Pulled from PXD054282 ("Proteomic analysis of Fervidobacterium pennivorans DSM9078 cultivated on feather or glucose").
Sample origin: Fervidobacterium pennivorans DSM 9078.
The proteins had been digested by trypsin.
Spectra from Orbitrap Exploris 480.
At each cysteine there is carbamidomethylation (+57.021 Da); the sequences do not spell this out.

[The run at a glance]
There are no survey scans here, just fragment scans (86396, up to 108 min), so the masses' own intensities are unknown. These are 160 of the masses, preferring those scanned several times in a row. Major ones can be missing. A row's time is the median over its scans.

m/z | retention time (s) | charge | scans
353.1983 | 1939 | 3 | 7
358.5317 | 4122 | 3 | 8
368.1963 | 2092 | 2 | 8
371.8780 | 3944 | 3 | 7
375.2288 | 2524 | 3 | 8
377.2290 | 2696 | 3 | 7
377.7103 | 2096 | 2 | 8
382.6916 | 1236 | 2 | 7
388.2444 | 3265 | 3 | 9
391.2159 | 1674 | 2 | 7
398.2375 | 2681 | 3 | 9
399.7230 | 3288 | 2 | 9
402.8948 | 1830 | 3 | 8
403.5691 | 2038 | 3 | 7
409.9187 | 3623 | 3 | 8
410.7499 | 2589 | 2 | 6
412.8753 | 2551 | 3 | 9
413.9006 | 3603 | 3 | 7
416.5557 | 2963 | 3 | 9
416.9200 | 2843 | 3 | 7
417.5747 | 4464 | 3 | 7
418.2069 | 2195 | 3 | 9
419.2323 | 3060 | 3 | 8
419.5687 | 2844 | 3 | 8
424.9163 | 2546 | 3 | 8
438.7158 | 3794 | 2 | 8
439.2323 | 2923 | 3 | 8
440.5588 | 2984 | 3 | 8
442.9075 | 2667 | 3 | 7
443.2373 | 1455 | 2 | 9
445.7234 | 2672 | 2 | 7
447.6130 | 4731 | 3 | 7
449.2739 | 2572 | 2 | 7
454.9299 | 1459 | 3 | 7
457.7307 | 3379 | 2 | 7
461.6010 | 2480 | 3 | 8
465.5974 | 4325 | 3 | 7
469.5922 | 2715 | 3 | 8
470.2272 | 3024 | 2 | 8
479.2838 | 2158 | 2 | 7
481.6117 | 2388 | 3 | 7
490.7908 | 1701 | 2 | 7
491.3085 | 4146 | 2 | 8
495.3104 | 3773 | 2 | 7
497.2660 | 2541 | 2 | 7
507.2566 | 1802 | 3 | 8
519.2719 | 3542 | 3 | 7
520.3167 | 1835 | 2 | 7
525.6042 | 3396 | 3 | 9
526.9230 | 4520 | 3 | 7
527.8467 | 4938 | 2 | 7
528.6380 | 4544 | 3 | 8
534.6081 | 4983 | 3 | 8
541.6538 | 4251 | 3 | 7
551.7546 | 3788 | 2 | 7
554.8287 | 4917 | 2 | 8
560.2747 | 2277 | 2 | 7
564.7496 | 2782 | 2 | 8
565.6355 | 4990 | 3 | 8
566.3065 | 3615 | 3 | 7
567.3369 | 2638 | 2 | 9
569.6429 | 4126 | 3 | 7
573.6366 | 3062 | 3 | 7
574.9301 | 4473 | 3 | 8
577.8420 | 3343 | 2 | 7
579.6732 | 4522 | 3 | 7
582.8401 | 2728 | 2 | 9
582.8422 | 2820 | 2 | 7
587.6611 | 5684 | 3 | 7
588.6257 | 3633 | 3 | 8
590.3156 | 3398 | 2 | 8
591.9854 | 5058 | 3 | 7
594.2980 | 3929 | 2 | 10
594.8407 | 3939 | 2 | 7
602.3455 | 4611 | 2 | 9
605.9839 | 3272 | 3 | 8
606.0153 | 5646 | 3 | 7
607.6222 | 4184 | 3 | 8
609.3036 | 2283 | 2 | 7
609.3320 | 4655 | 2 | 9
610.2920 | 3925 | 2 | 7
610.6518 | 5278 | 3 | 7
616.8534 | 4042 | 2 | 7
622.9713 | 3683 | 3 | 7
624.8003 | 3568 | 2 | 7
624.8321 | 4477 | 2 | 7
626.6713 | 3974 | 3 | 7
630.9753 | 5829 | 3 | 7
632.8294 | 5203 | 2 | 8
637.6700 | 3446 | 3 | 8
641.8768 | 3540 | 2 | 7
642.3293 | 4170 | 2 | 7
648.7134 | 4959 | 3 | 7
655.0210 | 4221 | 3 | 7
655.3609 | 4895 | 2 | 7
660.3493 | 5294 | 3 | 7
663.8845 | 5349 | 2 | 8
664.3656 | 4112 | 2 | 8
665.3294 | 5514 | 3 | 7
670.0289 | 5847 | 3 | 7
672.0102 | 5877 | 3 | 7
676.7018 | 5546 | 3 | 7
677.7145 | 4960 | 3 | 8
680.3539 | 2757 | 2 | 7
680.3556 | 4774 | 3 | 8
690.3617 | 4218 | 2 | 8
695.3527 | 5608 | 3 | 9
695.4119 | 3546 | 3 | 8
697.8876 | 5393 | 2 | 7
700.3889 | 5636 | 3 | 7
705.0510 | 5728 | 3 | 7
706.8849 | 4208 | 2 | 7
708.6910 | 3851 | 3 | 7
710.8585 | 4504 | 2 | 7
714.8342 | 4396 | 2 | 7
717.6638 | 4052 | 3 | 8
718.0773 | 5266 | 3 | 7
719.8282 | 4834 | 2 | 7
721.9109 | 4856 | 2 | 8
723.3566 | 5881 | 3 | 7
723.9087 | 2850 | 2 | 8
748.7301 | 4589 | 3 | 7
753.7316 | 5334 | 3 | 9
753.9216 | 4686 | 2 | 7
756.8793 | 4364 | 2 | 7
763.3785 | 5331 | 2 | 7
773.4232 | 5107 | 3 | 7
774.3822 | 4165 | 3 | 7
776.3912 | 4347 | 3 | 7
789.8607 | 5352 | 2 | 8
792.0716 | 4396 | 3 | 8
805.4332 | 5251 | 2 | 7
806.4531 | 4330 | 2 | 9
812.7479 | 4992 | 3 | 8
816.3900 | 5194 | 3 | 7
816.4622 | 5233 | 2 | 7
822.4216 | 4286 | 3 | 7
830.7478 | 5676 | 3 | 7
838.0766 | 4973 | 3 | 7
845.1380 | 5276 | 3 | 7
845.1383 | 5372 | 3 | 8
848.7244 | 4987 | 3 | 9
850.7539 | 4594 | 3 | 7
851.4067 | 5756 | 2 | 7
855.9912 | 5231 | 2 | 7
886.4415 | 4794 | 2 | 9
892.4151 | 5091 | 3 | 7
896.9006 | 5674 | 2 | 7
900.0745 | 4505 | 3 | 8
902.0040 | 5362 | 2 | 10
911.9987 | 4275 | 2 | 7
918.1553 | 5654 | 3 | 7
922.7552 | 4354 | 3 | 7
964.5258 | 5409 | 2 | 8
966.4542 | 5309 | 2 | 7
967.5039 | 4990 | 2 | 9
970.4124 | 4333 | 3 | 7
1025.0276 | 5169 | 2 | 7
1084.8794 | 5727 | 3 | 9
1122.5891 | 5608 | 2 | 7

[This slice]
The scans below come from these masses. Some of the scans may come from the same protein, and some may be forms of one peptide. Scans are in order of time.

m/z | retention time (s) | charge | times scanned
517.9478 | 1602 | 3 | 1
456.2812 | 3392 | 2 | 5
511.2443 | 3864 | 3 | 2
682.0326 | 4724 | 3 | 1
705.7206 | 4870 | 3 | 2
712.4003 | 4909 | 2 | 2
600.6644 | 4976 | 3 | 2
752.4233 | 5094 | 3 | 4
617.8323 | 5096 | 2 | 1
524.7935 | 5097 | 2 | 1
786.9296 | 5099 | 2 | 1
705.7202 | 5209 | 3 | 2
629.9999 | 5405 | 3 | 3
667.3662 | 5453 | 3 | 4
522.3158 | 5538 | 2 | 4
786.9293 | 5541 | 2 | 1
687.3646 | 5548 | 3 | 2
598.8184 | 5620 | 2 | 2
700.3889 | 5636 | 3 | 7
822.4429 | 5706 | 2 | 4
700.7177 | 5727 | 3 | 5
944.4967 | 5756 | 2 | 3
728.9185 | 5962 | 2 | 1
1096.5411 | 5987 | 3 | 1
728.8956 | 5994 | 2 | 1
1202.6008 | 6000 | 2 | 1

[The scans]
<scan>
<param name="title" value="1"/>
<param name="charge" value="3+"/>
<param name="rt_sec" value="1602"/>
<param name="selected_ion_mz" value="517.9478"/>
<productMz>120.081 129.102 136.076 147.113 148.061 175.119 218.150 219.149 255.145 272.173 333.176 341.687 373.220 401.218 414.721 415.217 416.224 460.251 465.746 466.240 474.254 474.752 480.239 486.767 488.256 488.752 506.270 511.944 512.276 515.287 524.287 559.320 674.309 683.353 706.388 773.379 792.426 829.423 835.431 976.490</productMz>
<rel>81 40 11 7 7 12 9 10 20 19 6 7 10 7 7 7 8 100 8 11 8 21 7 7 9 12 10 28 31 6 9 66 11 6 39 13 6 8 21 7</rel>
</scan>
Rank 1: QGKKFQEFVSTPR (prob. 0.99)
Protein: ABC-type dipeptide transport system, periplasmic component (Ferpe_0761, H9UBI5)
What each peak is: 175.119 y1, 272.173 y2, 373.220 y3, 460.251 y4, 559.320 y5, 706.388 y6, 835.431 y7, 255.145 y2-NH3, 829.423 b7-NH3, 414.721 b7-H2O^2, 415.217 b7-NH3^2, 976.490 b8-NH3, 488.256 b8-H2O^2, 488.752 b8-NH3^2, 511.944 parent-H2O^3, 512.276 parent-NH3^3, 120.081 imm F

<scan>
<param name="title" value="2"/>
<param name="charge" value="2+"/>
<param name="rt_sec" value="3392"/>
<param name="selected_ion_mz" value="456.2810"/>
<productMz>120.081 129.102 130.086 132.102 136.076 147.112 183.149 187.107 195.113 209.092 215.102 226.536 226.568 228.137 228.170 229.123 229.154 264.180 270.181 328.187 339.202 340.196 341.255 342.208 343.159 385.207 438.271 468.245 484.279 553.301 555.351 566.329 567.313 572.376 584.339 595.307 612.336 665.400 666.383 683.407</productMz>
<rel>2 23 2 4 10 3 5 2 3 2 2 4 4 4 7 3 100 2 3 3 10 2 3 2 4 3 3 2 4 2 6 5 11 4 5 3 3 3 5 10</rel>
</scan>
Rank 1: VKIDVQPL (prob. 0.98)
Protein: ABC-type dipeptide transport system, periplasmic component (Ferpe_0761, H9UBI5)
What each peak is: 132.102 y1, 229.154 y2, 228.170 b2, 341.255 b3, 555.351 b5, 683.407 b6, 342.208 b6^2, 339.202 y3-H2O, 553.301 y5-H2O, 438.271 b4-H2O, 665.400 b6-H2O, 666.383 b6-NH3, 187.107 internal DV-CO, 215.102 internal DV, 328.187 internal IDV, 343.159 internal DVQ

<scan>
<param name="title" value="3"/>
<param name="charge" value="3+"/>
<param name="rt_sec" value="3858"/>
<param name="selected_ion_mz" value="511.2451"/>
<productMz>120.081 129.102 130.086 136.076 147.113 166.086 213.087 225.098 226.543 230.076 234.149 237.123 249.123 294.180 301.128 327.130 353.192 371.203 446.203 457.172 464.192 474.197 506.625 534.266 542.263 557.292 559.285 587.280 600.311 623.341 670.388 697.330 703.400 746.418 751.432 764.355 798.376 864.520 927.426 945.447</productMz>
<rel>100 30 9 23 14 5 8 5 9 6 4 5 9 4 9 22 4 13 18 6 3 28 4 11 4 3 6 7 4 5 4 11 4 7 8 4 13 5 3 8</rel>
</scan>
Rank 1: PDNFIFTYYHSK (prob. 0.99)
Protein: ABC-type dipeptide transport system, periplasmic component (Ferpe_0761, H9UBI5)
What each peak is: 147.113 y1, 371.203 y3, 534.266 y4, 697.330 y5, 798.376 y6, 945.447 y7, 213.087 b2, 327.130 b3, 474.197 b4, 587.280 b5, 129.102 y1-H2O, 130.086 y1-NH3, 353.192 y3-H2O, 927.426 y7-H2O, 457.172 b4-NH3, 446.203 a4, 559.285 a5, 225.098 internal HS, 230.076 internal DN, 249.123 internal FT, 301.128 internal YH, 464.192 internal YYH, 120.081 imm F, 136.076 imm Y

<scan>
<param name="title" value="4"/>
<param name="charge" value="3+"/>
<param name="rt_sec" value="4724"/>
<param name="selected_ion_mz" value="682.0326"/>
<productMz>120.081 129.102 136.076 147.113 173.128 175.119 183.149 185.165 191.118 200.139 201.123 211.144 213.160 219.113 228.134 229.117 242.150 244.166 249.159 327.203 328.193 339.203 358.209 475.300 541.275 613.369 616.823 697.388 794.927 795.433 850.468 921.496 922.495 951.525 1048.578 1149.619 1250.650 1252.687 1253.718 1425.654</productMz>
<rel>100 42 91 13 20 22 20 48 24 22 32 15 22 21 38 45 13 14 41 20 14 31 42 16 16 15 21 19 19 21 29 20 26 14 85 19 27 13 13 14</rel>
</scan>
Rank 1: IDVQPLQW[Oxidation]PTFLDATKR (prob. 0.90)
Protein: ABC-type dipeptide transport system, periplasmic component (Ferpe_0761, H9UBI5)
What each peak is: 175.119 y1, 475.300 y4, 951.525 y8, 1048.578 y9, 1250.650 y10, 794.927 y13^2, 229.117 b2, 616.823 y10-H2O^2, 201.123 a2, 339.203 internal QPL, 541.275 internal PLQW[Oxidation], 120.081 imm F, 795.433 y13^2 M+1

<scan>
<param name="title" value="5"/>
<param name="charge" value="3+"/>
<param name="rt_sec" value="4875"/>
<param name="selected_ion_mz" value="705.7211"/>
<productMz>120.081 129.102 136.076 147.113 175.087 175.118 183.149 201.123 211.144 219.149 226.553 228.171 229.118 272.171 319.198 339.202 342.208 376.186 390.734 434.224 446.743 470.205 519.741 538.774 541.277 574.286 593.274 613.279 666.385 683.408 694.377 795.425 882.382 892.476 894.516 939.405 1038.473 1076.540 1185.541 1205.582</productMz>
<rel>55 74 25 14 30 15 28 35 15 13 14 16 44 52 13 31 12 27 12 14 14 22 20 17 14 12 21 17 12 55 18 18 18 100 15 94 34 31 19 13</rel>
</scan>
Relative to scan 2, this peptide measures about 1203.59 Da heavier. The peaks in common include that scan's b2, b6 and b6^2.
Rank 1: VKIDVQPLQW[Oxidation]PTFLDATK (prob. 0.75)
Protein: ABC-type dipeptide transport system, periplasmic component (Ferpe_0761, H9UBI5), if the peptide is right
What each peak is: 147.113 y1, 319.198 y3, 434.224 y4, 694.377 y6, 795.425 y7, 892.476 y8, 446.743 y8^2, 228.171 b2, 683.408 b6, 342.208 b6^2, 390.734 b7^2, 129.102 y1-H2O, 1076.540 y9-H2O, 538.774 y9-H2O^2, 1205.582 y10-NH3, 211.144 b2-NH3, 666.385 b6-NH3, 339.202 internal QPL, 376.186 internal FLD, 541.277 internal PLQW[Oxidation], 574.286 internal PTFLD, 120.081 imm F

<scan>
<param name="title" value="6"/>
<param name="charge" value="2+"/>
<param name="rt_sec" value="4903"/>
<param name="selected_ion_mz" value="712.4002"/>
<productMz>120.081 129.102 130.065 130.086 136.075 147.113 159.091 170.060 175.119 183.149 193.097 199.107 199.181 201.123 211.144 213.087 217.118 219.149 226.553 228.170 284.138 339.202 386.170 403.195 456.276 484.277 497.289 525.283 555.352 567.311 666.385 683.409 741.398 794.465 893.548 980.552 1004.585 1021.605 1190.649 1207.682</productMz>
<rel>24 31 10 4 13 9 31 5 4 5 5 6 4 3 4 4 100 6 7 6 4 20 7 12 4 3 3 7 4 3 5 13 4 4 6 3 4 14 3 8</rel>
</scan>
Against scan 2, this peptide measures about 512.24 Da heavier. Recurring here: scan 2's b2, b5 and b6. Moved by the same mass: that scan's y2 to 741.398 (y6 here).
Rank 1: VKIDVQPLQWPT (prob. 0.99)
Protein: ABC-type dipeptide transport system, periplasmic component (Ferpe_0761, H9UBI5)
What each peak is: 217.118 y2, 403.195 y3, 741.398 y6, 228.170 b2, 456.276 b4, 555.352 b5, 683.409 b6, 893.548 b8, 1021.605 b9, 1207.682 b10, 199.107 y2-H2O, 211.144 b2-NH3, 666.385 b6-NH3, 1004.585 b9-NH3, 1190.649 b10-NH3, 284.138 internal WP, 339.202 internal QPL, 525.283 internal PLQW, 159.091 imm W

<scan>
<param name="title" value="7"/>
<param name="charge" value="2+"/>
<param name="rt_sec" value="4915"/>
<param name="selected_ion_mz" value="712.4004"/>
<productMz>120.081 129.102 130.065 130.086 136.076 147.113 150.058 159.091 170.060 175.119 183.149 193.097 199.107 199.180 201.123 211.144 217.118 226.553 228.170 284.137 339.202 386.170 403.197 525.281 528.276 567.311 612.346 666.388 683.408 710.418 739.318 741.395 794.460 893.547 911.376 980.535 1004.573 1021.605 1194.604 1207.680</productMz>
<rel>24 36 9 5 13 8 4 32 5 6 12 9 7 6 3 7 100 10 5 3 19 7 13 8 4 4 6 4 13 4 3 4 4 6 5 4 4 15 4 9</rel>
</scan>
Same precursor as scan 6 and at about the same time. Shared peaks include that scan's b2, b6, b8, b9, b10, y2, y3 and y6.
Rank 1: VKIDVQPLQWPT (prob. 0.90)
Protein: ABC-type dipeptide transport system, periplasmic component (Ferpe_0761, H9UBI5)
What each peak is: 217.118 y2, 403.197 y3, 741.395 y6, 228.170 b2, 683.408 b6, 893.547 b8, 1021.605 b9, 1207.680 b10, 199.107 y2-H2O, 211.144 b2-NH3, 666.388 b6-NH3, 1004.573 b9-NH3, 284.137 internal WP, 339.202 internal QPL, 525.281 internal PLQW, 159.091 imm W

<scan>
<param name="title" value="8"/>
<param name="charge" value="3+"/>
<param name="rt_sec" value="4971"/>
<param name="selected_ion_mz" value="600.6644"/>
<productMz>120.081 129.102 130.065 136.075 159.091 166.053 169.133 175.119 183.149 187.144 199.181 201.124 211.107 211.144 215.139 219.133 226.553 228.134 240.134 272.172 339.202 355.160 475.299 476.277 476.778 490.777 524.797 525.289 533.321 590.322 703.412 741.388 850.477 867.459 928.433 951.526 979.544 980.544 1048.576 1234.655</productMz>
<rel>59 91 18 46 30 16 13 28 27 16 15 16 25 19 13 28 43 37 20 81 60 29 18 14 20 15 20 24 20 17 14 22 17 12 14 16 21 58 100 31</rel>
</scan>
Against scan 4, this peptide measures about 244.10 Da lighter. The peaks in common include that scan's y1, y4, y8 and y9.
Rank 1: VQPLQWPTFLDATKR (prob. 0.99)
Protein: ABC-type dipeptide transport system, periplasmic component (Ferpe_0761, H9UBI5)
What each peak is: 175.119 y1, 475.299 y4, 590.322 y5, 703.412 y6, 850.477 y7, 951.526 y8, 1048.576 y9, 524.797 y9^2, 1234.655 y10, 228.134 b2, 211.107 b2-NH3, 339.202 internal QPL, 120.081 imm F, 159.091 imm W

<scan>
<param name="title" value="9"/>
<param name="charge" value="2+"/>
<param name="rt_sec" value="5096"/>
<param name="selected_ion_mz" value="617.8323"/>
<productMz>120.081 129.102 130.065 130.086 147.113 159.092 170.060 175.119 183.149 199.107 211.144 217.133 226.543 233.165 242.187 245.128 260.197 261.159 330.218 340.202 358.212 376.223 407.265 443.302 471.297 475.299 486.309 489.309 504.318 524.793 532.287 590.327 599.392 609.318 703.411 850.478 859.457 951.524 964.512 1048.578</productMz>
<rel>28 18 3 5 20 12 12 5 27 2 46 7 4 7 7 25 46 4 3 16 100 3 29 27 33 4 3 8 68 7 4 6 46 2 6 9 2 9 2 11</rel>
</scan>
Compared with scan 8, this peptide measures about 565.32 Da lighter. Shared peaks include that scan's y1, y4, y5, y6, y7, y8, y9 and y9^2.
Rank 1: WPTFLDATKR (prob. 0.90)
Protein: ABC-type dipeptide transport system, periplasmic component (Ferpe_0761, H9UBI5)
What each peak is: 175.119 y1, 475.299 y4, 590.327 y5, 703.411 y6, 850.478 y7, 951.524 y8, 1048.578 y9, 524.793 y9^2, 609.318 parent-NH3^2, 120.081 imm F, 159.092 imm W

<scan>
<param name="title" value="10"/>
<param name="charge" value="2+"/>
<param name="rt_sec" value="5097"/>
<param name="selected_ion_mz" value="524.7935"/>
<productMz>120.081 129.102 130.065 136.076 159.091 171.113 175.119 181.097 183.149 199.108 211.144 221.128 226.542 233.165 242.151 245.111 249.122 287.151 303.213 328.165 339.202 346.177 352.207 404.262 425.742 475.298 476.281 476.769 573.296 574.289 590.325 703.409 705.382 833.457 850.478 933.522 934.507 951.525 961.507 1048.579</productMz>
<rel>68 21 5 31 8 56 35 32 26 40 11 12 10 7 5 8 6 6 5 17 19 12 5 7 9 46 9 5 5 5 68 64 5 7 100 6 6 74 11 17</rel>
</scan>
Against scan 9, the neutral mass is about 186.08 Da lighter. Recurring here: scan 9's y1, y4, y5, y6, y7 and y8.
Rank 1: PTFLDATKR (prob. 0.99)
Protein: ABC-type dipeptide transport system, periplasmic component (Ferpe_0761, H9UBI5)
What each peak is: 175.119 y1, 303.213 y2, 404.262 y3, 475.298 y4, 590.325 y5, 703.409 y6, 352.207 y6^2, 850.478 y7, 425.742 y7^2, 951.525 y8, 199.108 b2, 346.177 b3, 574.289 b5, 573.296 y5-NH3, 287.151 y5-NH3^2, 833.457 y7-NH3, 933.522 y8-H2O, 934.507 y8-NH3, 181.097 b2-H2O, 328.165 b3-H2O, 171.113 a2, 1048.579 parent, 221.128 internal TF-CO, 249.122 internal TF, 120.081 imm F

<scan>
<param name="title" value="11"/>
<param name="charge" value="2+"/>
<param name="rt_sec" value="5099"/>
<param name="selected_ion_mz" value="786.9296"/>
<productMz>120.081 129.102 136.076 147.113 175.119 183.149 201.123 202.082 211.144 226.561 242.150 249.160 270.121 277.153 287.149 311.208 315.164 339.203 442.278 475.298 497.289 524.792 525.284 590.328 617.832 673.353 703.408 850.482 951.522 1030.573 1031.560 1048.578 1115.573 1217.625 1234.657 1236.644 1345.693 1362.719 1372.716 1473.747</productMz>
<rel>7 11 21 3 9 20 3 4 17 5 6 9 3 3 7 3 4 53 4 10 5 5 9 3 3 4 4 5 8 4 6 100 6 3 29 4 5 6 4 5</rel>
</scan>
Relative to scan 8, this peptide measures about 227.13 Da lighter. Recurring here: that scan's y4, y5, y6, y7, y8, y9, y9^2 and y10.
Rank 1: PLQWPTFLDATKR (prob. 0.99)
Protein: ABC-type dipeptide transport system, periplasmic component (Ferpe_0761, H9UBI5)
What each peak is: 175.119 y1, 475.298 y4, 590.328 y5, 703.408 y6, 850.482 y7, 951.522 y8, 1048.578 y9, 524.792 y9^2, 1234.657 y10, 617.832 y10^2, 1362.719 y11, 211.144 b2, 339.203 b3, 525.284 b4, 1030.573 y9-H2O, 1031.560 y9-NH3, 1217.625 y10-NH3, 1345.693 y11-NH3, 673.353 y11-NH3^2, 183.149 a2, 311.208 a3, 497.289 a4, 242.150 internal LQ, 120.081 imm F

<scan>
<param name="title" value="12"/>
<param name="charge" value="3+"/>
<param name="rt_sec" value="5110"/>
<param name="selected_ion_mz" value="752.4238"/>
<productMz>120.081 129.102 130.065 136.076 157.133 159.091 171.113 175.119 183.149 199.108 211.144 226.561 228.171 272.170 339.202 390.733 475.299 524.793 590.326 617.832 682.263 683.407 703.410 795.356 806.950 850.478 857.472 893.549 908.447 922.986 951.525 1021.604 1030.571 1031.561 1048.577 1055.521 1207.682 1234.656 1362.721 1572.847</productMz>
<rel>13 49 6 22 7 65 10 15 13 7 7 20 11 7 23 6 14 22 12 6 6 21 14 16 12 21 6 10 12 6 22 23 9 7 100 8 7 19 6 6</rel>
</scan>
Against scan 8, the neutral mass is about 455.28 Da heavier. The peaks in common include that scan's y4, y5, y6, y7, y8, y9, y9^2 and y10. Moved by the same mass: scan 8's b2 to 683.407 (b6 here).
Rank 1: VKIDVQPLQWPTFLDATKR (prob. 0.98)
Protein: ABC-type dipeptide transport system, periplasmic component (Ferpe_0761, H9UBI5)
What each peak is: 175.119 y1, 475.299 y4, 590.326 y5, 703.410 y6, 850.478 y7, 951.525 y8, 1048.577 y9, 524.793 y9^2, 1234.656 y10, 617.832 y10^2, 1362.721 y11, 1572.847 y13, 228.171 b2, 683.407 b6, 390.733 b7^2, 893.549 b8, 1021.604 b9, 1207.682 b10, 1030.571 y9-H2O, 211.144 b2-NH3, 171.113 internal PT-CO, 199.108 internal PT, 339.202 internal QPL, 120.081 imm F, 159.091 imm W

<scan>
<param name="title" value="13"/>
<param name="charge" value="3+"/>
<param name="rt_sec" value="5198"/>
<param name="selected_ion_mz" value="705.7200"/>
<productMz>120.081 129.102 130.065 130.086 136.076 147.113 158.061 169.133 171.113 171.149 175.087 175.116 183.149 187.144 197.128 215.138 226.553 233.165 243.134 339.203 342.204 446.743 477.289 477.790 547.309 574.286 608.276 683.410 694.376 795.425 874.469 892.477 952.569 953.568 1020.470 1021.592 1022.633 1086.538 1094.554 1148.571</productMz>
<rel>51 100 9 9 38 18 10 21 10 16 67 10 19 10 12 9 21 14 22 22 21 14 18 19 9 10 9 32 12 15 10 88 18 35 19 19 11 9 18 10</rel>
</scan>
Rank 1: VKIDVQPLQW[Oxidation]PTFLDATK (prob. 0.40)
Protein: ABC-type dipeptide transport system, periplasmic component (Ferpe_0761, H9UBI5), if the peptide is right
What each peak is: 147.113 y1, 547.309 y5, 694.376 y6, 795.425 y7, 892.477 y8, 446.743 y8^2, 1094.554 y9, 683.410 b6, 342.204 b6^2, 1021.592 b9, 129.102 y1-H2O, 130.086 y1-NH3, 874.469 y8-H2O, 339.203 internal QPL, 574.286 internal PTFLD, 120.081 imm F

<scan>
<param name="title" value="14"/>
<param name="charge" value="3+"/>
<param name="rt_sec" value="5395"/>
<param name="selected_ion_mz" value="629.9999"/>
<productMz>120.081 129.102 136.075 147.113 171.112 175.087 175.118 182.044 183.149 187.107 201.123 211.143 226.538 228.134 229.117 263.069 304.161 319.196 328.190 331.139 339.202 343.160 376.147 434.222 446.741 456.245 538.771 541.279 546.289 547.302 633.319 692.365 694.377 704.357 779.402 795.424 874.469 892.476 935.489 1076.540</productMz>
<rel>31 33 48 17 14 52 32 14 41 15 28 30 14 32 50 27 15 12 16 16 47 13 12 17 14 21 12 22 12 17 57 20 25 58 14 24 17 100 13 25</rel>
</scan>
Relative to scan 4, the neutral mass is about 156.10 Da lighter. The peaks in common include that scan's b2. Shifted by that mass: scan 4's y4 to 319.196 (y3 here), y8 to 795.424 (y7 here), y9 to 892.476 (y8 here).
Rank 1: IDVQPLQW[Oxidation]PTFLDATK (prob. 0.70)
Protein: ABC-type dipeptide transport system, periplasmic component (Ferpe_0761, H9UBI5), if the peptide is right
What each peak is: 147.113 y1, 319.196 y3, 434.222 y4, 547.302 y5, 694.377 y6, 795.424 y7, 892.476 y8, 446.741 y8^2, 229.117 b2, 328.190 b3, 456.245 b4, 129.102 y1-H2O, 874.469 y8-H2O, 538.771 y9-H2O^2, 1076.540 b9-NH3, 201.123 a2, 339.202 internal QPL, 343.160 internal DVQ, 541.279 internal PLQW[Oxidation], 120.081 imm F

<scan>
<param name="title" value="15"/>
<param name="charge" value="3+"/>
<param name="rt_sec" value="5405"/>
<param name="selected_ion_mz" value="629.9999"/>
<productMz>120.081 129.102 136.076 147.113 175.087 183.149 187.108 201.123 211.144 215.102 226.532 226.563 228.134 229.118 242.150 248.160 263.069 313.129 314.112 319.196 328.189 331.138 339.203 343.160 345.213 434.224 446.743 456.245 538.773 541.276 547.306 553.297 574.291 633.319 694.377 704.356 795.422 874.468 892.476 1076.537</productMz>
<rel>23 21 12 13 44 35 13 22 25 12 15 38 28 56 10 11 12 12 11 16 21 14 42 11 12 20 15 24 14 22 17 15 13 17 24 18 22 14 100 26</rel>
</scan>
Relative to scan 4, this peptide measures about 156.10 Da lighter. Shared peaks include scan 4's b2. Shifted by that mass: that scan's y4 to 319.196 (y3 here), y8 to 795.422 (y7 here), y9 to 892.476 (y8 here).
Rank 1: IDVQPLQW[Oxidation]PTFLDATK (prob. 0.70)
Protein: ABC-type dipeptide transport system, periplasmic component (Ferpe_0761, H9UBI5), if the peptide is right
What each peak is: 147.113 y1, 248.160 y2, 319.196 y3, 434.224 y4, 547.306 y5, 694.377 y6, 795.422 y7, 892.476 y8, 446.743 y8^2, 229.118 b2, 328.189 b3, 456.245 b4, 553.297 b5, 129.102 y1-H2O, 874.468 y8-H2O, 538.773 y9-H2O^2, 1076.537 b9-NH3, 201.123 a2, 183.149 internal PL-CO, 187.108 internal DV-CO, 211.144 internal PL, 215.102 internal DV, 228.134 internal VQ, 242.150 internal LQ, 331.138 internal QW[Oxidation], 339.203 internal QPL, 343.160 internal DVQ, 541.276 internal PLQW[Oxidation], 574.291 internal PTFLD, 120.081 imm F

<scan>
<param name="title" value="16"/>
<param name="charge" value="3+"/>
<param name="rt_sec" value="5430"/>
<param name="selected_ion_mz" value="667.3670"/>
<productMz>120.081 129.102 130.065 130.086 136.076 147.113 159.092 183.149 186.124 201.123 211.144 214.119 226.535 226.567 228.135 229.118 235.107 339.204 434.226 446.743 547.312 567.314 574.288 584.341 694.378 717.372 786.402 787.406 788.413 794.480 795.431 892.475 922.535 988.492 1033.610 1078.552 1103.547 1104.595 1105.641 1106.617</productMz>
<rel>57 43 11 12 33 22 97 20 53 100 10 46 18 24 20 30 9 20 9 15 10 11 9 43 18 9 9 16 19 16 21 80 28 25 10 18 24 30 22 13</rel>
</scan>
Rank 1: KIDVQPLQWPTFLDATK (prob. 0.99)
Protein: ABC-type dipeptide transport system, periplasmic component (Ferpe_0761, H9UBI5)
What each peak is: 147.113 y1, 434.226 y4, 547.312 y5, 694.378 y6, 795.431 y7, 892.475 y8, 446.743 y8^2, 1078.552 y9, 584.341 b5, 794.480 b7, 922.535 b8, 129.102 y1-H2O, 130.086 y1-NH3, 339.204 b3-H2O, 567.314 b5-NH3, 183.149 internal PL-CO, 201.123 internal ID-CO, 211.144 internal PL, 228.135 internal VQ, 229.118 internal ID, 574.288 internal PTFLD, 120.081 imm F, 159.092 imm W

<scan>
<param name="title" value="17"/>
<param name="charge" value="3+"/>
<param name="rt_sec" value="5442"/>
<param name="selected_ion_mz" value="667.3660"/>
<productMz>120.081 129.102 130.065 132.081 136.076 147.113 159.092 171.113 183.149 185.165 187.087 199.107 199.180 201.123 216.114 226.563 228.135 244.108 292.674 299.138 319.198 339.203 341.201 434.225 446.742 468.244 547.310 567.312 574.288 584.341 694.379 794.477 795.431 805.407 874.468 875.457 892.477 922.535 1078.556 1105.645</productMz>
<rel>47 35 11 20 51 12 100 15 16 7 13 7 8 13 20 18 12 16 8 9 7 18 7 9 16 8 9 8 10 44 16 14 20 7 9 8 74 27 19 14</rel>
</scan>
The same precursor as scan 16 and at about the same time. Recurring here: that scan's y1, y4, y5, y6, y7, y8, y8^2 and y9.
Rank 1: KIDVQPLQWPTFLDATK (prob. 0.99)
Protein: ABC-type dipeptide transport system, periplasmic component (Ferpe_0761, H9UBI5)
What each peak is: 147.113 y1, 319.198 y3, 434.225 y4, 547.310 y5, 694.379 y6, 795.431 y7, 892.477 y8, 446.742 y8^2, 1078.556 y9, 584.341 b5, 292.674 b5^2, 341.201 b6^2, 794.477 b7, 922.535 b8, 129.102 y1-H2O, 874.468 y8-H2O, 875.457 y8-NH3, 339.203 b3-H2O, 567.312 b5-NH3, 171.113 internal PT-CO, 199.107 internal PT, 228.135 internal VQ, 574.288 internal PTFLD, 120.081 imm F, 159.092 imm W

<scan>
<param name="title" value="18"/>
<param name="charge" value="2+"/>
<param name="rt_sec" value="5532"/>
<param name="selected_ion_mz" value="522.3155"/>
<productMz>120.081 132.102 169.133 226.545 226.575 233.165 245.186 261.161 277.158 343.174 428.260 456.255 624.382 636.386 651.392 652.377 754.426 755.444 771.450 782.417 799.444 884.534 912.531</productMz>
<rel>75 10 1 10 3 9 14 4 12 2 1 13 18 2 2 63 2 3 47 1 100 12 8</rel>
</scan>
Rank 1: RGELPVFIL (prob. 0.99)
Protein: ABC-type dipeptide transport system, periplasmic component (Ferpe_0761, H9UBI5)
What each peak is: 132.102 y1, 245.186 y2, 343.174 b3, 456.255 b4, 277.158 b5^2, 652.377 b6, 799.444 b7, 912.531 b8, 782.417 b7-NH3, 428.260 a4, 624.382 a6, 771.450 a7, 884.534 a8, 233.165 internal FI-CO, 261.161 internal FI, 120.081 imm F

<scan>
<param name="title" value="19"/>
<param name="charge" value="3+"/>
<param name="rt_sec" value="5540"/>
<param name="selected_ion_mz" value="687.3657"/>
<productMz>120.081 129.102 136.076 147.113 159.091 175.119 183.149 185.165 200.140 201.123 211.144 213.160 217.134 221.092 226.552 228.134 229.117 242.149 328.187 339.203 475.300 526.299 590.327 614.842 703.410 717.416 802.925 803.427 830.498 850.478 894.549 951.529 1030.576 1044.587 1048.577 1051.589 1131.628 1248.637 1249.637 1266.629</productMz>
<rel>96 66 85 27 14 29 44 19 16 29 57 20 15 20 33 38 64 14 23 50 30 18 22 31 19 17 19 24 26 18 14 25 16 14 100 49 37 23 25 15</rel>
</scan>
Against scan 4, the neutral mass is about 16.00 Da heavier. The peaks in common include scan 4's b2, y1, y4, y8 and y9. Moved by the same mass, divided by the ion's charge: that scan's y13^2 to 802.925.
Rank 1: IDVQPLQW[Dioxidation]PTFLDATKR (prob. 0.90)
Protein: ABC-type dipeptide transport system, periplasmic component (Ferpe_0761, H9UBI5)
What each peak is: 175.119 y1, 475.300 y4, 590.327 y5, 703.410 y6, 850.478 y7, 951.529 y8, 1048.577 y9, 802.925 y13^2, 229.117 b2, 328.187 b3, 1030.576 y9-H2O, 1248.637 y10-H2O, 201.123 a2, 183.149 internal PL-CO, 200.140 internal VQ-CO, 211.144 internal PL, 228.134 internal VQ, 242.149 internal LQ, 339.203 internal QPL, 120.081 imm F, 159.091 imm W, 803.427 y13^2 M+1, 1249.637 y10-H2O M+1

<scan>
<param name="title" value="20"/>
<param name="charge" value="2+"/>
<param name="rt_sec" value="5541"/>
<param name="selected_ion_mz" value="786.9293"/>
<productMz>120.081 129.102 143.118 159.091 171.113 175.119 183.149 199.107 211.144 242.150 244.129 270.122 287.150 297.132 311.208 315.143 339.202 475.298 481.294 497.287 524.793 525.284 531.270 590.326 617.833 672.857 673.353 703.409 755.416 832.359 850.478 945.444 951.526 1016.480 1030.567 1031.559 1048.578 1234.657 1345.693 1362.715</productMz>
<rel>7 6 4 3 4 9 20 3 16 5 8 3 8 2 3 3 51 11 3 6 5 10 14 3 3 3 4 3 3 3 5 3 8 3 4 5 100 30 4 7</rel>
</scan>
Same precursor as scan 11, but 7 min later. Shared peaks include scan 11's y6, y7, y8, y9, y9^2, y10, y10^2 and y11.
Rank 1: PLQWPTFLDATKR (prob. 0.99)
Protein: ABC-type dipeptide transport system, periplasmic component (Ferpe_0761, H9UBI5)
What each peak is: 175.119 y1, 475.298 y4, 590.326 y5, 703.409 y6, 850.478 y7, 951.526 y8, 1048.578 y9, 524.793 y9^2, 1234.657 y10, 617.833 y10^2, 1362.715 y11, 211.144 b2, 339.202 b3, 525.284 b4, 1030.567 y9-H2O, 1031.559 y9-NH3, 1345.693 y11-NH3, 672.857 y11-H2O^2, 673.353 y11-NH3^2, 183.149 a2, 311.208 a3, 497.287 a4, 171.113 internal PT-CO, 199.107 internal PT, 242.150 internal LQ, 287.150 internal QW-CO, 315.143 internal QW, 120.081 imm F, 159.091 imm W

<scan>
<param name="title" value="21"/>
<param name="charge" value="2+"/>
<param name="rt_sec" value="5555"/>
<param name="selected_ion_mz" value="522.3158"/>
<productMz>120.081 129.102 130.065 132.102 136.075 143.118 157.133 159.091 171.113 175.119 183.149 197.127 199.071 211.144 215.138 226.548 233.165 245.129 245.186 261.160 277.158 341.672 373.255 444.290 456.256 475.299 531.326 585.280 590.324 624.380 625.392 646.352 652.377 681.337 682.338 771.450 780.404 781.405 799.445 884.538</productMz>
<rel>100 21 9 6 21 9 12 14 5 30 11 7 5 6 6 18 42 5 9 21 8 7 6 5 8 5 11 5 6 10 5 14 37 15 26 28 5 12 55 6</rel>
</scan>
The same precursor as scan 18 and at about the same time. The peaks in common include scan 18's b4, b5^2, b6, b7, y1 and y2.
Rank 1: RGELPVFIL (prob. 0.98)
Protein: ABC-type dipeptide transport system, periplasmic component (Ferpe_0761, H9UBI5)
What each peak is: 132.102 y1, 245.186 y2, 456.256 b4, 277.158 b5^2, 652.377 b6, 799.445 b7, 624.380 a6, 771.450 a7, 120.081 imm F

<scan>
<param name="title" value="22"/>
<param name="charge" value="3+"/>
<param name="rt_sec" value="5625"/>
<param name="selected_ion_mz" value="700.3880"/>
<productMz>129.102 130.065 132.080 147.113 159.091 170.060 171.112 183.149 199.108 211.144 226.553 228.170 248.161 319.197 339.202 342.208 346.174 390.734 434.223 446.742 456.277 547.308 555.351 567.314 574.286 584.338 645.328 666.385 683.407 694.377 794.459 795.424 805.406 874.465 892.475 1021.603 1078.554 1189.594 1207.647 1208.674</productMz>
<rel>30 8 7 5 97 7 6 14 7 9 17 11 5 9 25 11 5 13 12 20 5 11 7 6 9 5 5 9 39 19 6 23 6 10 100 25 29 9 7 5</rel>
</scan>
Against scan 16, this peptide measures about 99.06 Da heavier. Recurring here: that scan's y1, y4, y5, y6, y7, y8, y8^2 and y9. Shifted by that mass: that scan's b5 to 683.407 (b6 here), b8 to 1021.603 (b9 here).
Rank 1: VKIDVQPLQWPTFLDATK (prob. 0.99)
Protein: ABC-type dipeptide transport system, periplasmic component (Ferpe_0761, H9UBI5)
What each peak is: 147.113 y1, 248.161 y2, 319.197 y3, 434.223 y4, 547.308 y5, 694.377 y6, 795.424 y7, 892.475 y8, 446.742 y8^2, 1078.554 y9, 228.170 b2, 456.277 b4, 555.351 b5, 683.407 b6, 342.208 b6^2, 390.734 b7^2, 1021.603 b9, 129.102 y1-H2O, 874.465 y8-H2O, 1189.594 y10-NH3, 211.144 b2-NH3, 666.385 b6-NH3, 171.112 internal PT-CO, 199.108 internal PT, 339.202 internal QPL, 346.174 internal PTF, 574.286 internal PTFLD, 645.328 internal PTFLDA, 159.091 imm W

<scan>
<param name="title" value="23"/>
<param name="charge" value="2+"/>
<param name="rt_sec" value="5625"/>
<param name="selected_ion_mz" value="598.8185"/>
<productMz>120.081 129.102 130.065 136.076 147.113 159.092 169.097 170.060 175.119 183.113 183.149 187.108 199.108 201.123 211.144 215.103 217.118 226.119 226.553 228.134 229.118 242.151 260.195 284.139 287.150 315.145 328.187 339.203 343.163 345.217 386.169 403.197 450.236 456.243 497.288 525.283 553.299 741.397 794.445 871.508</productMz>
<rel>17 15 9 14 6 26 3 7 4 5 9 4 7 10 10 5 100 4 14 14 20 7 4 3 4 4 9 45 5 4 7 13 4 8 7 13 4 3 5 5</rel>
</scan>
Against scan 6, the neutral mass is about 227.16 Da lighter. Shared peaks include scan 6's y2, y3 and y6. Shifted by that mass: that scan's b4 to 229.118 (b2 here), b5 to 328.187 (b3 here), b6 to 456.243 (b4 here), b9 to 794.445 (b7 here).
Rank 1: IDVQPLQWPT (prob. 0.99)
Protein: ABC-type dipeptide transport system, periplasmic component (Ferpe_0761, H9UBI5)
What each peak is: 217.118 y2, 403.197 y3, 741.397 y6, 229.118 b2, 328.187 b3, 456.243 b4, 553.299 b5, 794.445 b7, 199.108 y2-H2O, 201.123 a2, 183.149 internal PL-CO, 187.108 internal DV-CO, 211.144 internal PL, 215.103 internal DV, 226.119 internal QP, 228.134 internal VQ, 242.151 internal LQ, 284.139 internal WP, 287.150 internal QW-CO, 315.145 internal QW, 339.203 internal QPL, 343.163 internal DVQ, 525.283 internal PLQW, 159.092 imm W

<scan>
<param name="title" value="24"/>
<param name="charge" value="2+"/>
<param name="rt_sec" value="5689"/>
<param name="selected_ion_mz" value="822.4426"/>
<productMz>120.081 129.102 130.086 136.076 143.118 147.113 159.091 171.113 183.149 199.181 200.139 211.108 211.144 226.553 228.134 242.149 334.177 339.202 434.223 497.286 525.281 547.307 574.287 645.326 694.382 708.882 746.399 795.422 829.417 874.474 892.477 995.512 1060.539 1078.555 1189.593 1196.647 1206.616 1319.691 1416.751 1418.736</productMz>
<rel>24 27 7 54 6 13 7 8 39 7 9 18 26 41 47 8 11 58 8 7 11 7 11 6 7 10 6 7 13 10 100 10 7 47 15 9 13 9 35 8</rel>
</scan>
Relative to scan 8, this peptide measures about 156.10 Da lighter. Shared peaks include that scan's b2. Shifted by that mass: scan 8's y5 to 434.223 (y4 here), y6 to 547.307 (y5 here), y7 to 694.382 (y6 here), y8 to 795.422 (y7 here), y9 to 892.477 (y8 here).
Rank 1: VQPLQWPTFLDATK (prob. 0.99)
Protein: ABC-type dipeptide transport system, periplasmic component (Ferpe_0761, H9UBI5)
What each peak is: 147.113 y1, 434.223 y4, 547.307 y5, 694.382 y6, 795.422 y7, 892.477 y8, 1078.555 y9, 1206.616 y10, 1319.691 y11, 1416.751 y12, 708.882 y12^2, 228.134 b2, 129.102 y1-H2O, 130.086 y1-NH3, 874.474 y8-H2O, 1060.539 y9-H2O, 1189.593 y10-NH3, 211.108 b2-NH3, 200.139 a2, 183.149 internal PL-CO, 211.144 internal PL, 242.149 internal LQ, 339.202 internal QPL, 525.281 internal PLQW, 574.287 internal PTFLD, 645.326 internal PTFLDA, 120.081 imm F, 159.091 imm W

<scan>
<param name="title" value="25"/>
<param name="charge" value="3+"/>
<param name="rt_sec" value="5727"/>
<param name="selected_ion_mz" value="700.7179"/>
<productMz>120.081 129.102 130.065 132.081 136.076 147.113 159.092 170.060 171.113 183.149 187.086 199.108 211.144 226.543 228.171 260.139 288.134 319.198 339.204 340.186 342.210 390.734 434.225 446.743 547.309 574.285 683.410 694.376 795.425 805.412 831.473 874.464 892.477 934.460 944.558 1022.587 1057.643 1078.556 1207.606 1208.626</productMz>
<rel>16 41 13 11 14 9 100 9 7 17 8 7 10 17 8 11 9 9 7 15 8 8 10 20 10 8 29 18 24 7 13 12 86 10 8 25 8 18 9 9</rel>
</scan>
Compared with scan 22, this peptide measures about 0.99 Da heavier. The peaks in common include that scan's y3, y4, y5, y6, y7, y8, y8^2 and y9. Shifted by that mass: that scan's b9 to 1022.587.
Rank 1: VKIDVQPLQ[Deamidated]WPTFLDATK (prob. 0.99)
Protein: ABC-type dipeptide transport system, periplasmic component (Ferpe_0761, H9UBI5)
What each peak is: 147.113 y1, 319.198 y3, 434.225 y4, 547.309 y5, 694.376 y6, 795.425 y7, 892.477 y8, 446.743 y8^2, 1078.556 y9, 1207.606 y10, 228.171 b2, 683.410 b6, 342.210 b6^2, 390.734 b7^2, 1022.587 b9, 129.102 y1-H2O, 874.464 y8-H2O, 211.144 b2-NH3, 171.113 internal PT-CO, 199.108 internal PT, 339.204 internal QPL, 340.186 internal PLQ[Deamidated], 574.285 internal PTFLD, 120.081 imm F, 159.092 imm W

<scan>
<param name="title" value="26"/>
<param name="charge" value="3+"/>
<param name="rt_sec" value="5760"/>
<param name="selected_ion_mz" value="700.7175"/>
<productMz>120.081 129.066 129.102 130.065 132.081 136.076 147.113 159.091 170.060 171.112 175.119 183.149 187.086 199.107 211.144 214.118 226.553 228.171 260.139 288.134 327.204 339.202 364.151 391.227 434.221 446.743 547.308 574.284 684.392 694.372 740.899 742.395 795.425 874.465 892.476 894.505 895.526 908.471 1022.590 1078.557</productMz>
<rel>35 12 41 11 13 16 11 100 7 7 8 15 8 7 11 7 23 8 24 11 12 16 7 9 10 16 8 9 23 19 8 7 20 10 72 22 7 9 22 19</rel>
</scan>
The same precursor as scan 25. A modification may sit on another residue here, which would move the fragments between the two sites. Shared peaks include scan 25's y1, y4, y5, y6, y7, y8, y8^2 and y9.
Rank 1: VKIDVQ[Deamidated]PLQWPTFLDATK (prob. 0.95)
Protein: ABC-type dipeptide transport system, periplasmic component (Ferpe_0761, H9UBI5)
What each peak is: 147.113 y1, 434.221 y4, 547.308 y5, 694.372 y6, 795.425 y7, 892.476 y8, 446.743 y8^2, 1078.557 y9, 228.171 b2, 684.392 b6, 391.227 b7^2, 1022.590 b9, 129.102 y1-H2O, 874.465 y8-H2O, 211.144 b2-NH3, 171.112 internal PT-CO, 199.107 internal PT, 339.202 internal PLQ, 574.284 internal PTFLD, 120.081 imm F, 159.091 imm W

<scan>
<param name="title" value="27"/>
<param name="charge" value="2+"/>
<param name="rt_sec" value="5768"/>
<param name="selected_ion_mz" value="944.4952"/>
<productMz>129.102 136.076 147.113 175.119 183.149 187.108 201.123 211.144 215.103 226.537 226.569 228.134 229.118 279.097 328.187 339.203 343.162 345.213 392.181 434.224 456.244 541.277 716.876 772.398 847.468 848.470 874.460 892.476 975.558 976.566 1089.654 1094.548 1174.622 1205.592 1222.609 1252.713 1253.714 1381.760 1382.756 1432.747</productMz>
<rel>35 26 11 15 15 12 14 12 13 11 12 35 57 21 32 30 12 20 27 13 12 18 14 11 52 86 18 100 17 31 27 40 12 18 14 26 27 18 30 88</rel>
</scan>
Compared with scan 4, this peptide measures about 156.10 Da lighter. Recurring here: that scan's b2. Shifted by that mass, divided by the ion's charge: that scan's y9 to 892.476 (y8 here), y10 to 1094.548 (y9 here), y13^2 to 716.876 (y12^2 here).
Rank 1: IDVQPLQW[Oxidation]PTFLDATK (prob. 0.90)
Protein: ABC-type dipeptide transport system, periplasmic component (Ferpe_0761, H9UBI5)
What each peak is: 147.113 y1, 434.224 y4, 892.476 y8, 1094.548 y9, 1222.609 y10, 1432.747 y12, 716.876 y12^2, 229.118 b2, 328.187 b3, 456.244 b4, 129.102 y1-H2O, 874.460 y8-H2O, 1205.592 y10-NH3, 772.398 y13-NH3^2, 201.123 a2, 183.149 internal PL-CO, 187.108 internal DV-CO, 211.144 internal PL, 215.103 internal DV, 228.134 internal VQ, 339.203 internal QPL, 343.162 internal DVQ, 541.277 internal PLQW[Oxidation]

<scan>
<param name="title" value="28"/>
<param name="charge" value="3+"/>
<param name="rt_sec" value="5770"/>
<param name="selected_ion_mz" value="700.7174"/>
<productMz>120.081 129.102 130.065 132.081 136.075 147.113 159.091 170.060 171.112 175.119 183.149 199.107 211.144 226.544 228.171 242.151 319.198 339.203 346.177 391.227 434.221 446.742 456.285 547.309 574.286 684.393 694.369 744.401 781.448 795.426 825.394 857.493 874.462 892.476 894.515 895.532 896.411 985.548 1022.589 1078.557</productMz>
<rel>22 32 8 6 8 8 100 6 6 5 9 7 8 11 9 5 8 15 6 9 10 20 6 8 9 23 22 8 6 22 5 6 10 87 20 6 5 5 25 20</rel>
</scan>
Same precursor as scan 26 and at about the same time. Shared peaks include that scan's b9, y1, y4, y5, y7, y8, y8^2 and y9.
Rank 1: VKIDVQ[Deamidated]PLQWPTFLDATK (prob. 0.98)
Protein: ABC-type dipeptide transport system, periplasmic component (Ferpe_0761, H9UBI5)
What each peak is: 147.113 y1, 319.198 y3, 434.221 y4, 547.309 y5, 795.426 y7, 892.476 y8, 446.742 y8^2, 1078.557 y9, 228.171 b2, 456.285 b4, 684.393 b6, 781.448 b7, 391.227 b7^2, 1022.589 b9, 129.102 y1-H2O, 874.462 y8-H2O, 211.144 b2-NH3, 171.112 internal PT-CO, 199.107 internal PT, 242.151 internal LQ, 339.203 internal PLQ, 346.177 internal PTF, 574.286 internal PTFLD, 120.081 imm F, 159.091 imm W

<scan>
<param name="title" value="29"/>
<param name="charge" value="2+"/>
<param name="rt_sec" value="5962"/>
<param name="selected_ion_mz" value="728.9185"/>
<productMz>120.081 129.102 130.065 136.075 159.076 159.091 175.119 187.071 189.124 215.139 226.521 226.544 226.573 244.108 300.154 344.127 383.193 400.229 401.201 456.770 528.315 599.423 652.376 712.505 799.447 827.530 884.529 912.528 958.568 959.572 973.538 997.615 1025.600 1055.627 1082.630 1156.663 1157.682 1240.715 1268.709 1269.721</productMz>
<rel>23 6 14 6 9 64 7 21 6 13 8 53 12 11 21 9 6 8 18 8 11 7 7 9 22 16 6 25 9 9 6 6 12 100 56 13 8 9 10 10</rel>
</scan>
Compared with scan 18, this peptide measures about 413.21 Da heavier. Recurring here: that scan's b6, b7 and b8.
Rank 1: RGELPVFILGWVA (prob. 0.99)
Protein: ABC-type dipeptide transport system, periplasmic component (Ferpe_0761, H9UBI5)
What each peak is: 189.124 y2, 652.376 b6, 799.447 b7, 400.229 b7^2, 912.528 b8, 456.770 b8^2, 1025.600 b9, 1082.630 b10, 1268.709 b11, 884.529 a8, 997.615 a9, 1240.715 a11, 300.154 internal GEL, 120.081 imm F, 159.091 imm W, 1269.721 b11 M+1

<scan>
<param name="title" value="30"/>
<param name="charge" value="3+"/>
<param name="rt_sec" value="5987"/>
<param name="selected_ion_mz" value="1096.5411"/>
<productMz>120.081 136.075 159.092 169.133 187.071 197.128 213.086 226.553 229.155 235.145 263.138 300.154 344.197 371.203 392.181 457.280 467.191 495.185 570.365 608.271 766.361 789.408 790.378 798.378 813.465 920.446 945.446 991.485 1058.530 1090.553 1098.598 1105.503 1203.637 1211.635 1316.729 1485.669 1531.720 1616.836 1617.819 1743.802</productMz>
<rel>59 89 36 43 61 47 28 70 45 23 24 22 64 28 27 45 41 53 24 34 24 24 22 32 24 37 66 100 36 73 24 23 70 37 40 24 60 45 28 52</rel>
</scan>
Relative to scan 3, the neutral mass is about 1755.89 Da heavier. Shared peaks include scan 3's y3, y6 and y7.
Rank 1: GELPVFILGWVADFPDPDNFIFTYYHSK (prob. 0.90)
Protein: ABC-type dipeptide transport system, periplasmic component (Ferpe_0761, H9UBI5)
What each peak is: 371.203 y3, 798.378 y6, 945.446 y7, 1058.530 y8, 1531.720 y12, 766.361 y12^2, 1743.802 y14, 187.071 b2, 300.154 b3, 344.197 internal PVF, 457.280 internal LPVF, 570.365 internal PVFIL, 120.081 imm F, 136.075 imm Y, 159.092 imm W

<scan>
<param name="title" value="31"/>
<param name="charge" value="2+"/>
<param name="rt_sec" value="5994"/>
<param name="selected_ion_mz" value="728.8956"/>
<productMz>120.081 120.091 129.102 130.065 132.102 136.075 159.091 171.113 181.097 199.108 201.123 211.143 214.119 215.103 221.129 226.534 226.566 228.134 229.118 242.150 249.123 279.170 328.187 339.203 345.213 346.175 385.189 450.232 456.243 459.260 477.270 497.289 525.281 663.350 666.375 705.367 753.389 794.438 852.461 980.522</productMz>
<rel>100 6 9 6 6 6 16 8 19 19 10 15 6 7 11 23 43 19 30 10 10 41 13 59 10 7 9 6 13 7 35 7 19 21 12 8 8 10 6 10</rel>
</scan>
Against scan 23, this peptide measures about 260.15 Da heavier. Shared peaks include that scan's b2, b3, b4 and b7. Moved by the same mass: that scan's y2 to 477.270 (y4 here), y3 to 663.350 (y5 here).
Rank 1: IDVQPLQWPTFL (prob. 0.99)
Protein: ABC-type dipeptide transport system, periplasmic component (Ferpe_0761, H9UBI5)
What each peak is: 132.102 y1, 279.170 y2, 477.270 y4, 663.350 y5, 229.118 b2, 328.187 b3, 456.243 b4, 666.375 b6, 794.438 b7, 980.522 b8, 459.260 y4-H2O, 201.123 a2, 171.113 internal PT-CO, 181.097 internal PT-H2O, 199.108 internal PT, 211.143 internal PL, 215.103 internal DV, 221.129 internal TF-CO, 228.134 internal VQ, 242.150 internal LQ, 249.123 internal TF, 339.203 internal QPL, 346.175 internal PTF, 385.189 internal WPT, 525.281 internal PLQW, 120.081 imm F, 159.091 imm W

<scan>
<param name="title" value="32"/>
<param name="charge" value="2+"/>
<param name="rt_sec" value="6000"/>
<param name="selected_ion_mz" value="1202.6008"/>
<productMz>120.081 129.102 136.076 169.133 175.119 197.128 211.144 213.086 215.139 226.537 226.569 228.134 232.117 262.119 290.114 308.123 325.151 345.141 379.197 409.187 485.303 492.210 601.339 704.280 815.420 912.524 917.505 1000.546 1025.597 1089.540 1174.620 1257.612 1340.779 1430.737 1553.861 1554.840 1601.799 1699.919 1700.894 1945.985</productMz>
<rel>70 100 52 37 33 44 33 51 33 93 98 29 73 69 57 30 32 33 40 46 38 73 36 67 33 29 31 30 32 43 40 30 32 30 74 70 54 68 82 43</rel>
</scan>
Rank 1: RGELPVFILGWVADFPDPDNF (prob. 0.60)
Protein: ABC-type dipeptide transport system, periplasmic component (Ferpe_0761, H9UBI5), if the peptide is right
What each peak is: 492.210 y4, 704.280 y6, 912.524 b8, 1025.597 b9, 1553.861 b14, 1700.894 b15, 262.119 y2-H2O, 120.081 imm F

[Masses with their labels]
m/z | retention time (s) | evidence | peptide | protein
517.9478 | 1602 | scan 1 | QGKKFQEFVSTPR | ABC-type dipeptide transport system, periplasmic component (H9UBI5)
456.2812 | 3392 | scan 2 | VKIDVQPL | ABC-type dipeptide transport system, periplasmic component (H9UBI5)
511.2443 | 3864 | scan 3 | PDNFIFTYYHSK | ABC-type dipeptide transport system, periplasmic component (H9UBI5)
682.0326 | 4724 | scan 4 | IDVQPLQW[Oxidation]PTFLDATKR | ABC-type dipeptide transport system, periplasmic component (H9UBI5)
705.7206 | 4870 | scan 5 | VKIDVQPLQW[Oxidation]PTFLDATK (uncertain) | ABC-type dipeptide transport system, periplasmic component (H9UBI5), if the peptide is right
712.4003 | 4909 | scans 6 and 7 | VKIDVQPLQWPT | ABC-type dipeptide transport system, periplasmic component (H9UBI5)
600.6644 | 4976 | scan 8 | VQPLQWPTFLDATKR | ABC-type dipeptide transport system, periplasmic component (H9UBI5)
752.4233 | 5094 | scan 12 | VKIDVQPLQWPTFLDATKR | ABC-type dipeptide transport system, periplasmic component (H9UBI5)
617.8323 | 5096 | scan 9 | WPTFLDATKR | ABC-type dipeptide transport system, periplasmic component (H9UBI5)
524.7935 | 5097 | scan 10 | PTFLDATKR | ABC-type dipeptide transport system, periplasmic component (H9UBI5)
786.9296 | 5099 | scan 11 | PLQWPTFLDATKR | ABC-type dipeptide transport system, periplasmic component (H9UBI5)
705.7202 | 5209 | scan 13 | VKIDVQPLQW[Oxidation]PTFLDATK (only a guess) | ABC-type dipeptide transport system, periplasmic component (H9UBI5), if the peptide is right
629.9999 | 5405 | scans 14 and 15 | IDVQPLQW[Oxidation]PTFLDATK (uncertain) | ABC-type dipeptide transport system, periplasmic component (H9UBI5), if the peptide is right
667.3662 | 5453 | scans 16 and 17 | KIDVQPLQWPTFLDATK | ABC-type dipeptide transport system, periplasmic component (H9UBI5)
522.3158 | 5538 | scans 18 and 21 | RGELPVFIL | ABC-type dipeptide transport system, periplasmic component (H9UBI5)
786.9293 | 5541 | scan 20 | PLQWPTFLDATKR | ABC-type dipeptide transport system, periplasmic component (H9UBI5)
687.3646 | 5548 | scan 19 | IDVQPLQW[Dioxidation]PTFLDATKR | ABC-type dipeptide transport system, periplasmic component (H9UBI5)
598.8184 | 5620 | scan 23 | IDVQPLQWPT | ABC-type dipeptide transport system, periplasmic component (H9UBI5)
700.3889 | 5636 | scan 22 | VKIDVQPLQWPTFLDATK | ABC-type dipeptide transport system, periplasmic component (H9UBI5)
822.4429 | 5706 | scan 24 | VQPLQWPTFLDATK | ABC-type dipeptide transport system, periplasmic component (H9UBI5)
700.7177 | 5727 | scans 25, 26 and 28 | VKIDVQPLQ[Deamidated]WPTFLDATK | ABC-type dipeptide transport system, periplasmic component (H9UBI5)
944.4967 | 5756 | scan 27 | IDVQPLQW[Oxidation]PTFLDATK | ABC-type dipeptide transport system, periplasmic component (H9UBI5)
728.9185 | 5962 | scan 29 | RGELPVFILGWVA | ABC-type dipeptide transport system, periplasmic component (H9UBI5)
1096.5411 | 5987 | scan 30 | GELPVFILGWVADFPDPDNFIFTYYHSK | ABC-type dipeptide transport system, periplasmic component (H9UBI5)
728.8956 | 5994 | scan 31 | IDVQPLQWPTFL | ABC-type dipeptide transport system, periplasmic component (H9UBI5)
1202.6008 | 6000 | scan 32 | RGELPVFILGWVADFPDPDNF (uncertain) | ABC-type dipeptide transport system, periplasmic component (H9UBI5), if the peptide is right

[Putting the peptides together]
- Scans 1, 2, 3, 4, 6, 7, 8, 9, 10, 11, 12, 16, 17, 18, 19, 20, 21, 22, 23, 24, 25, 26, 27, 28, 29, 30 and 31: 19 peptides of ABC-type dipeptide transport system, periplasmic component (Ferpe_0761, H9UBI5). These scans cover residues 472-518 and 525-537 of its 615 residues. Scans 5, 13, 14, 15 and 32 may belong here too.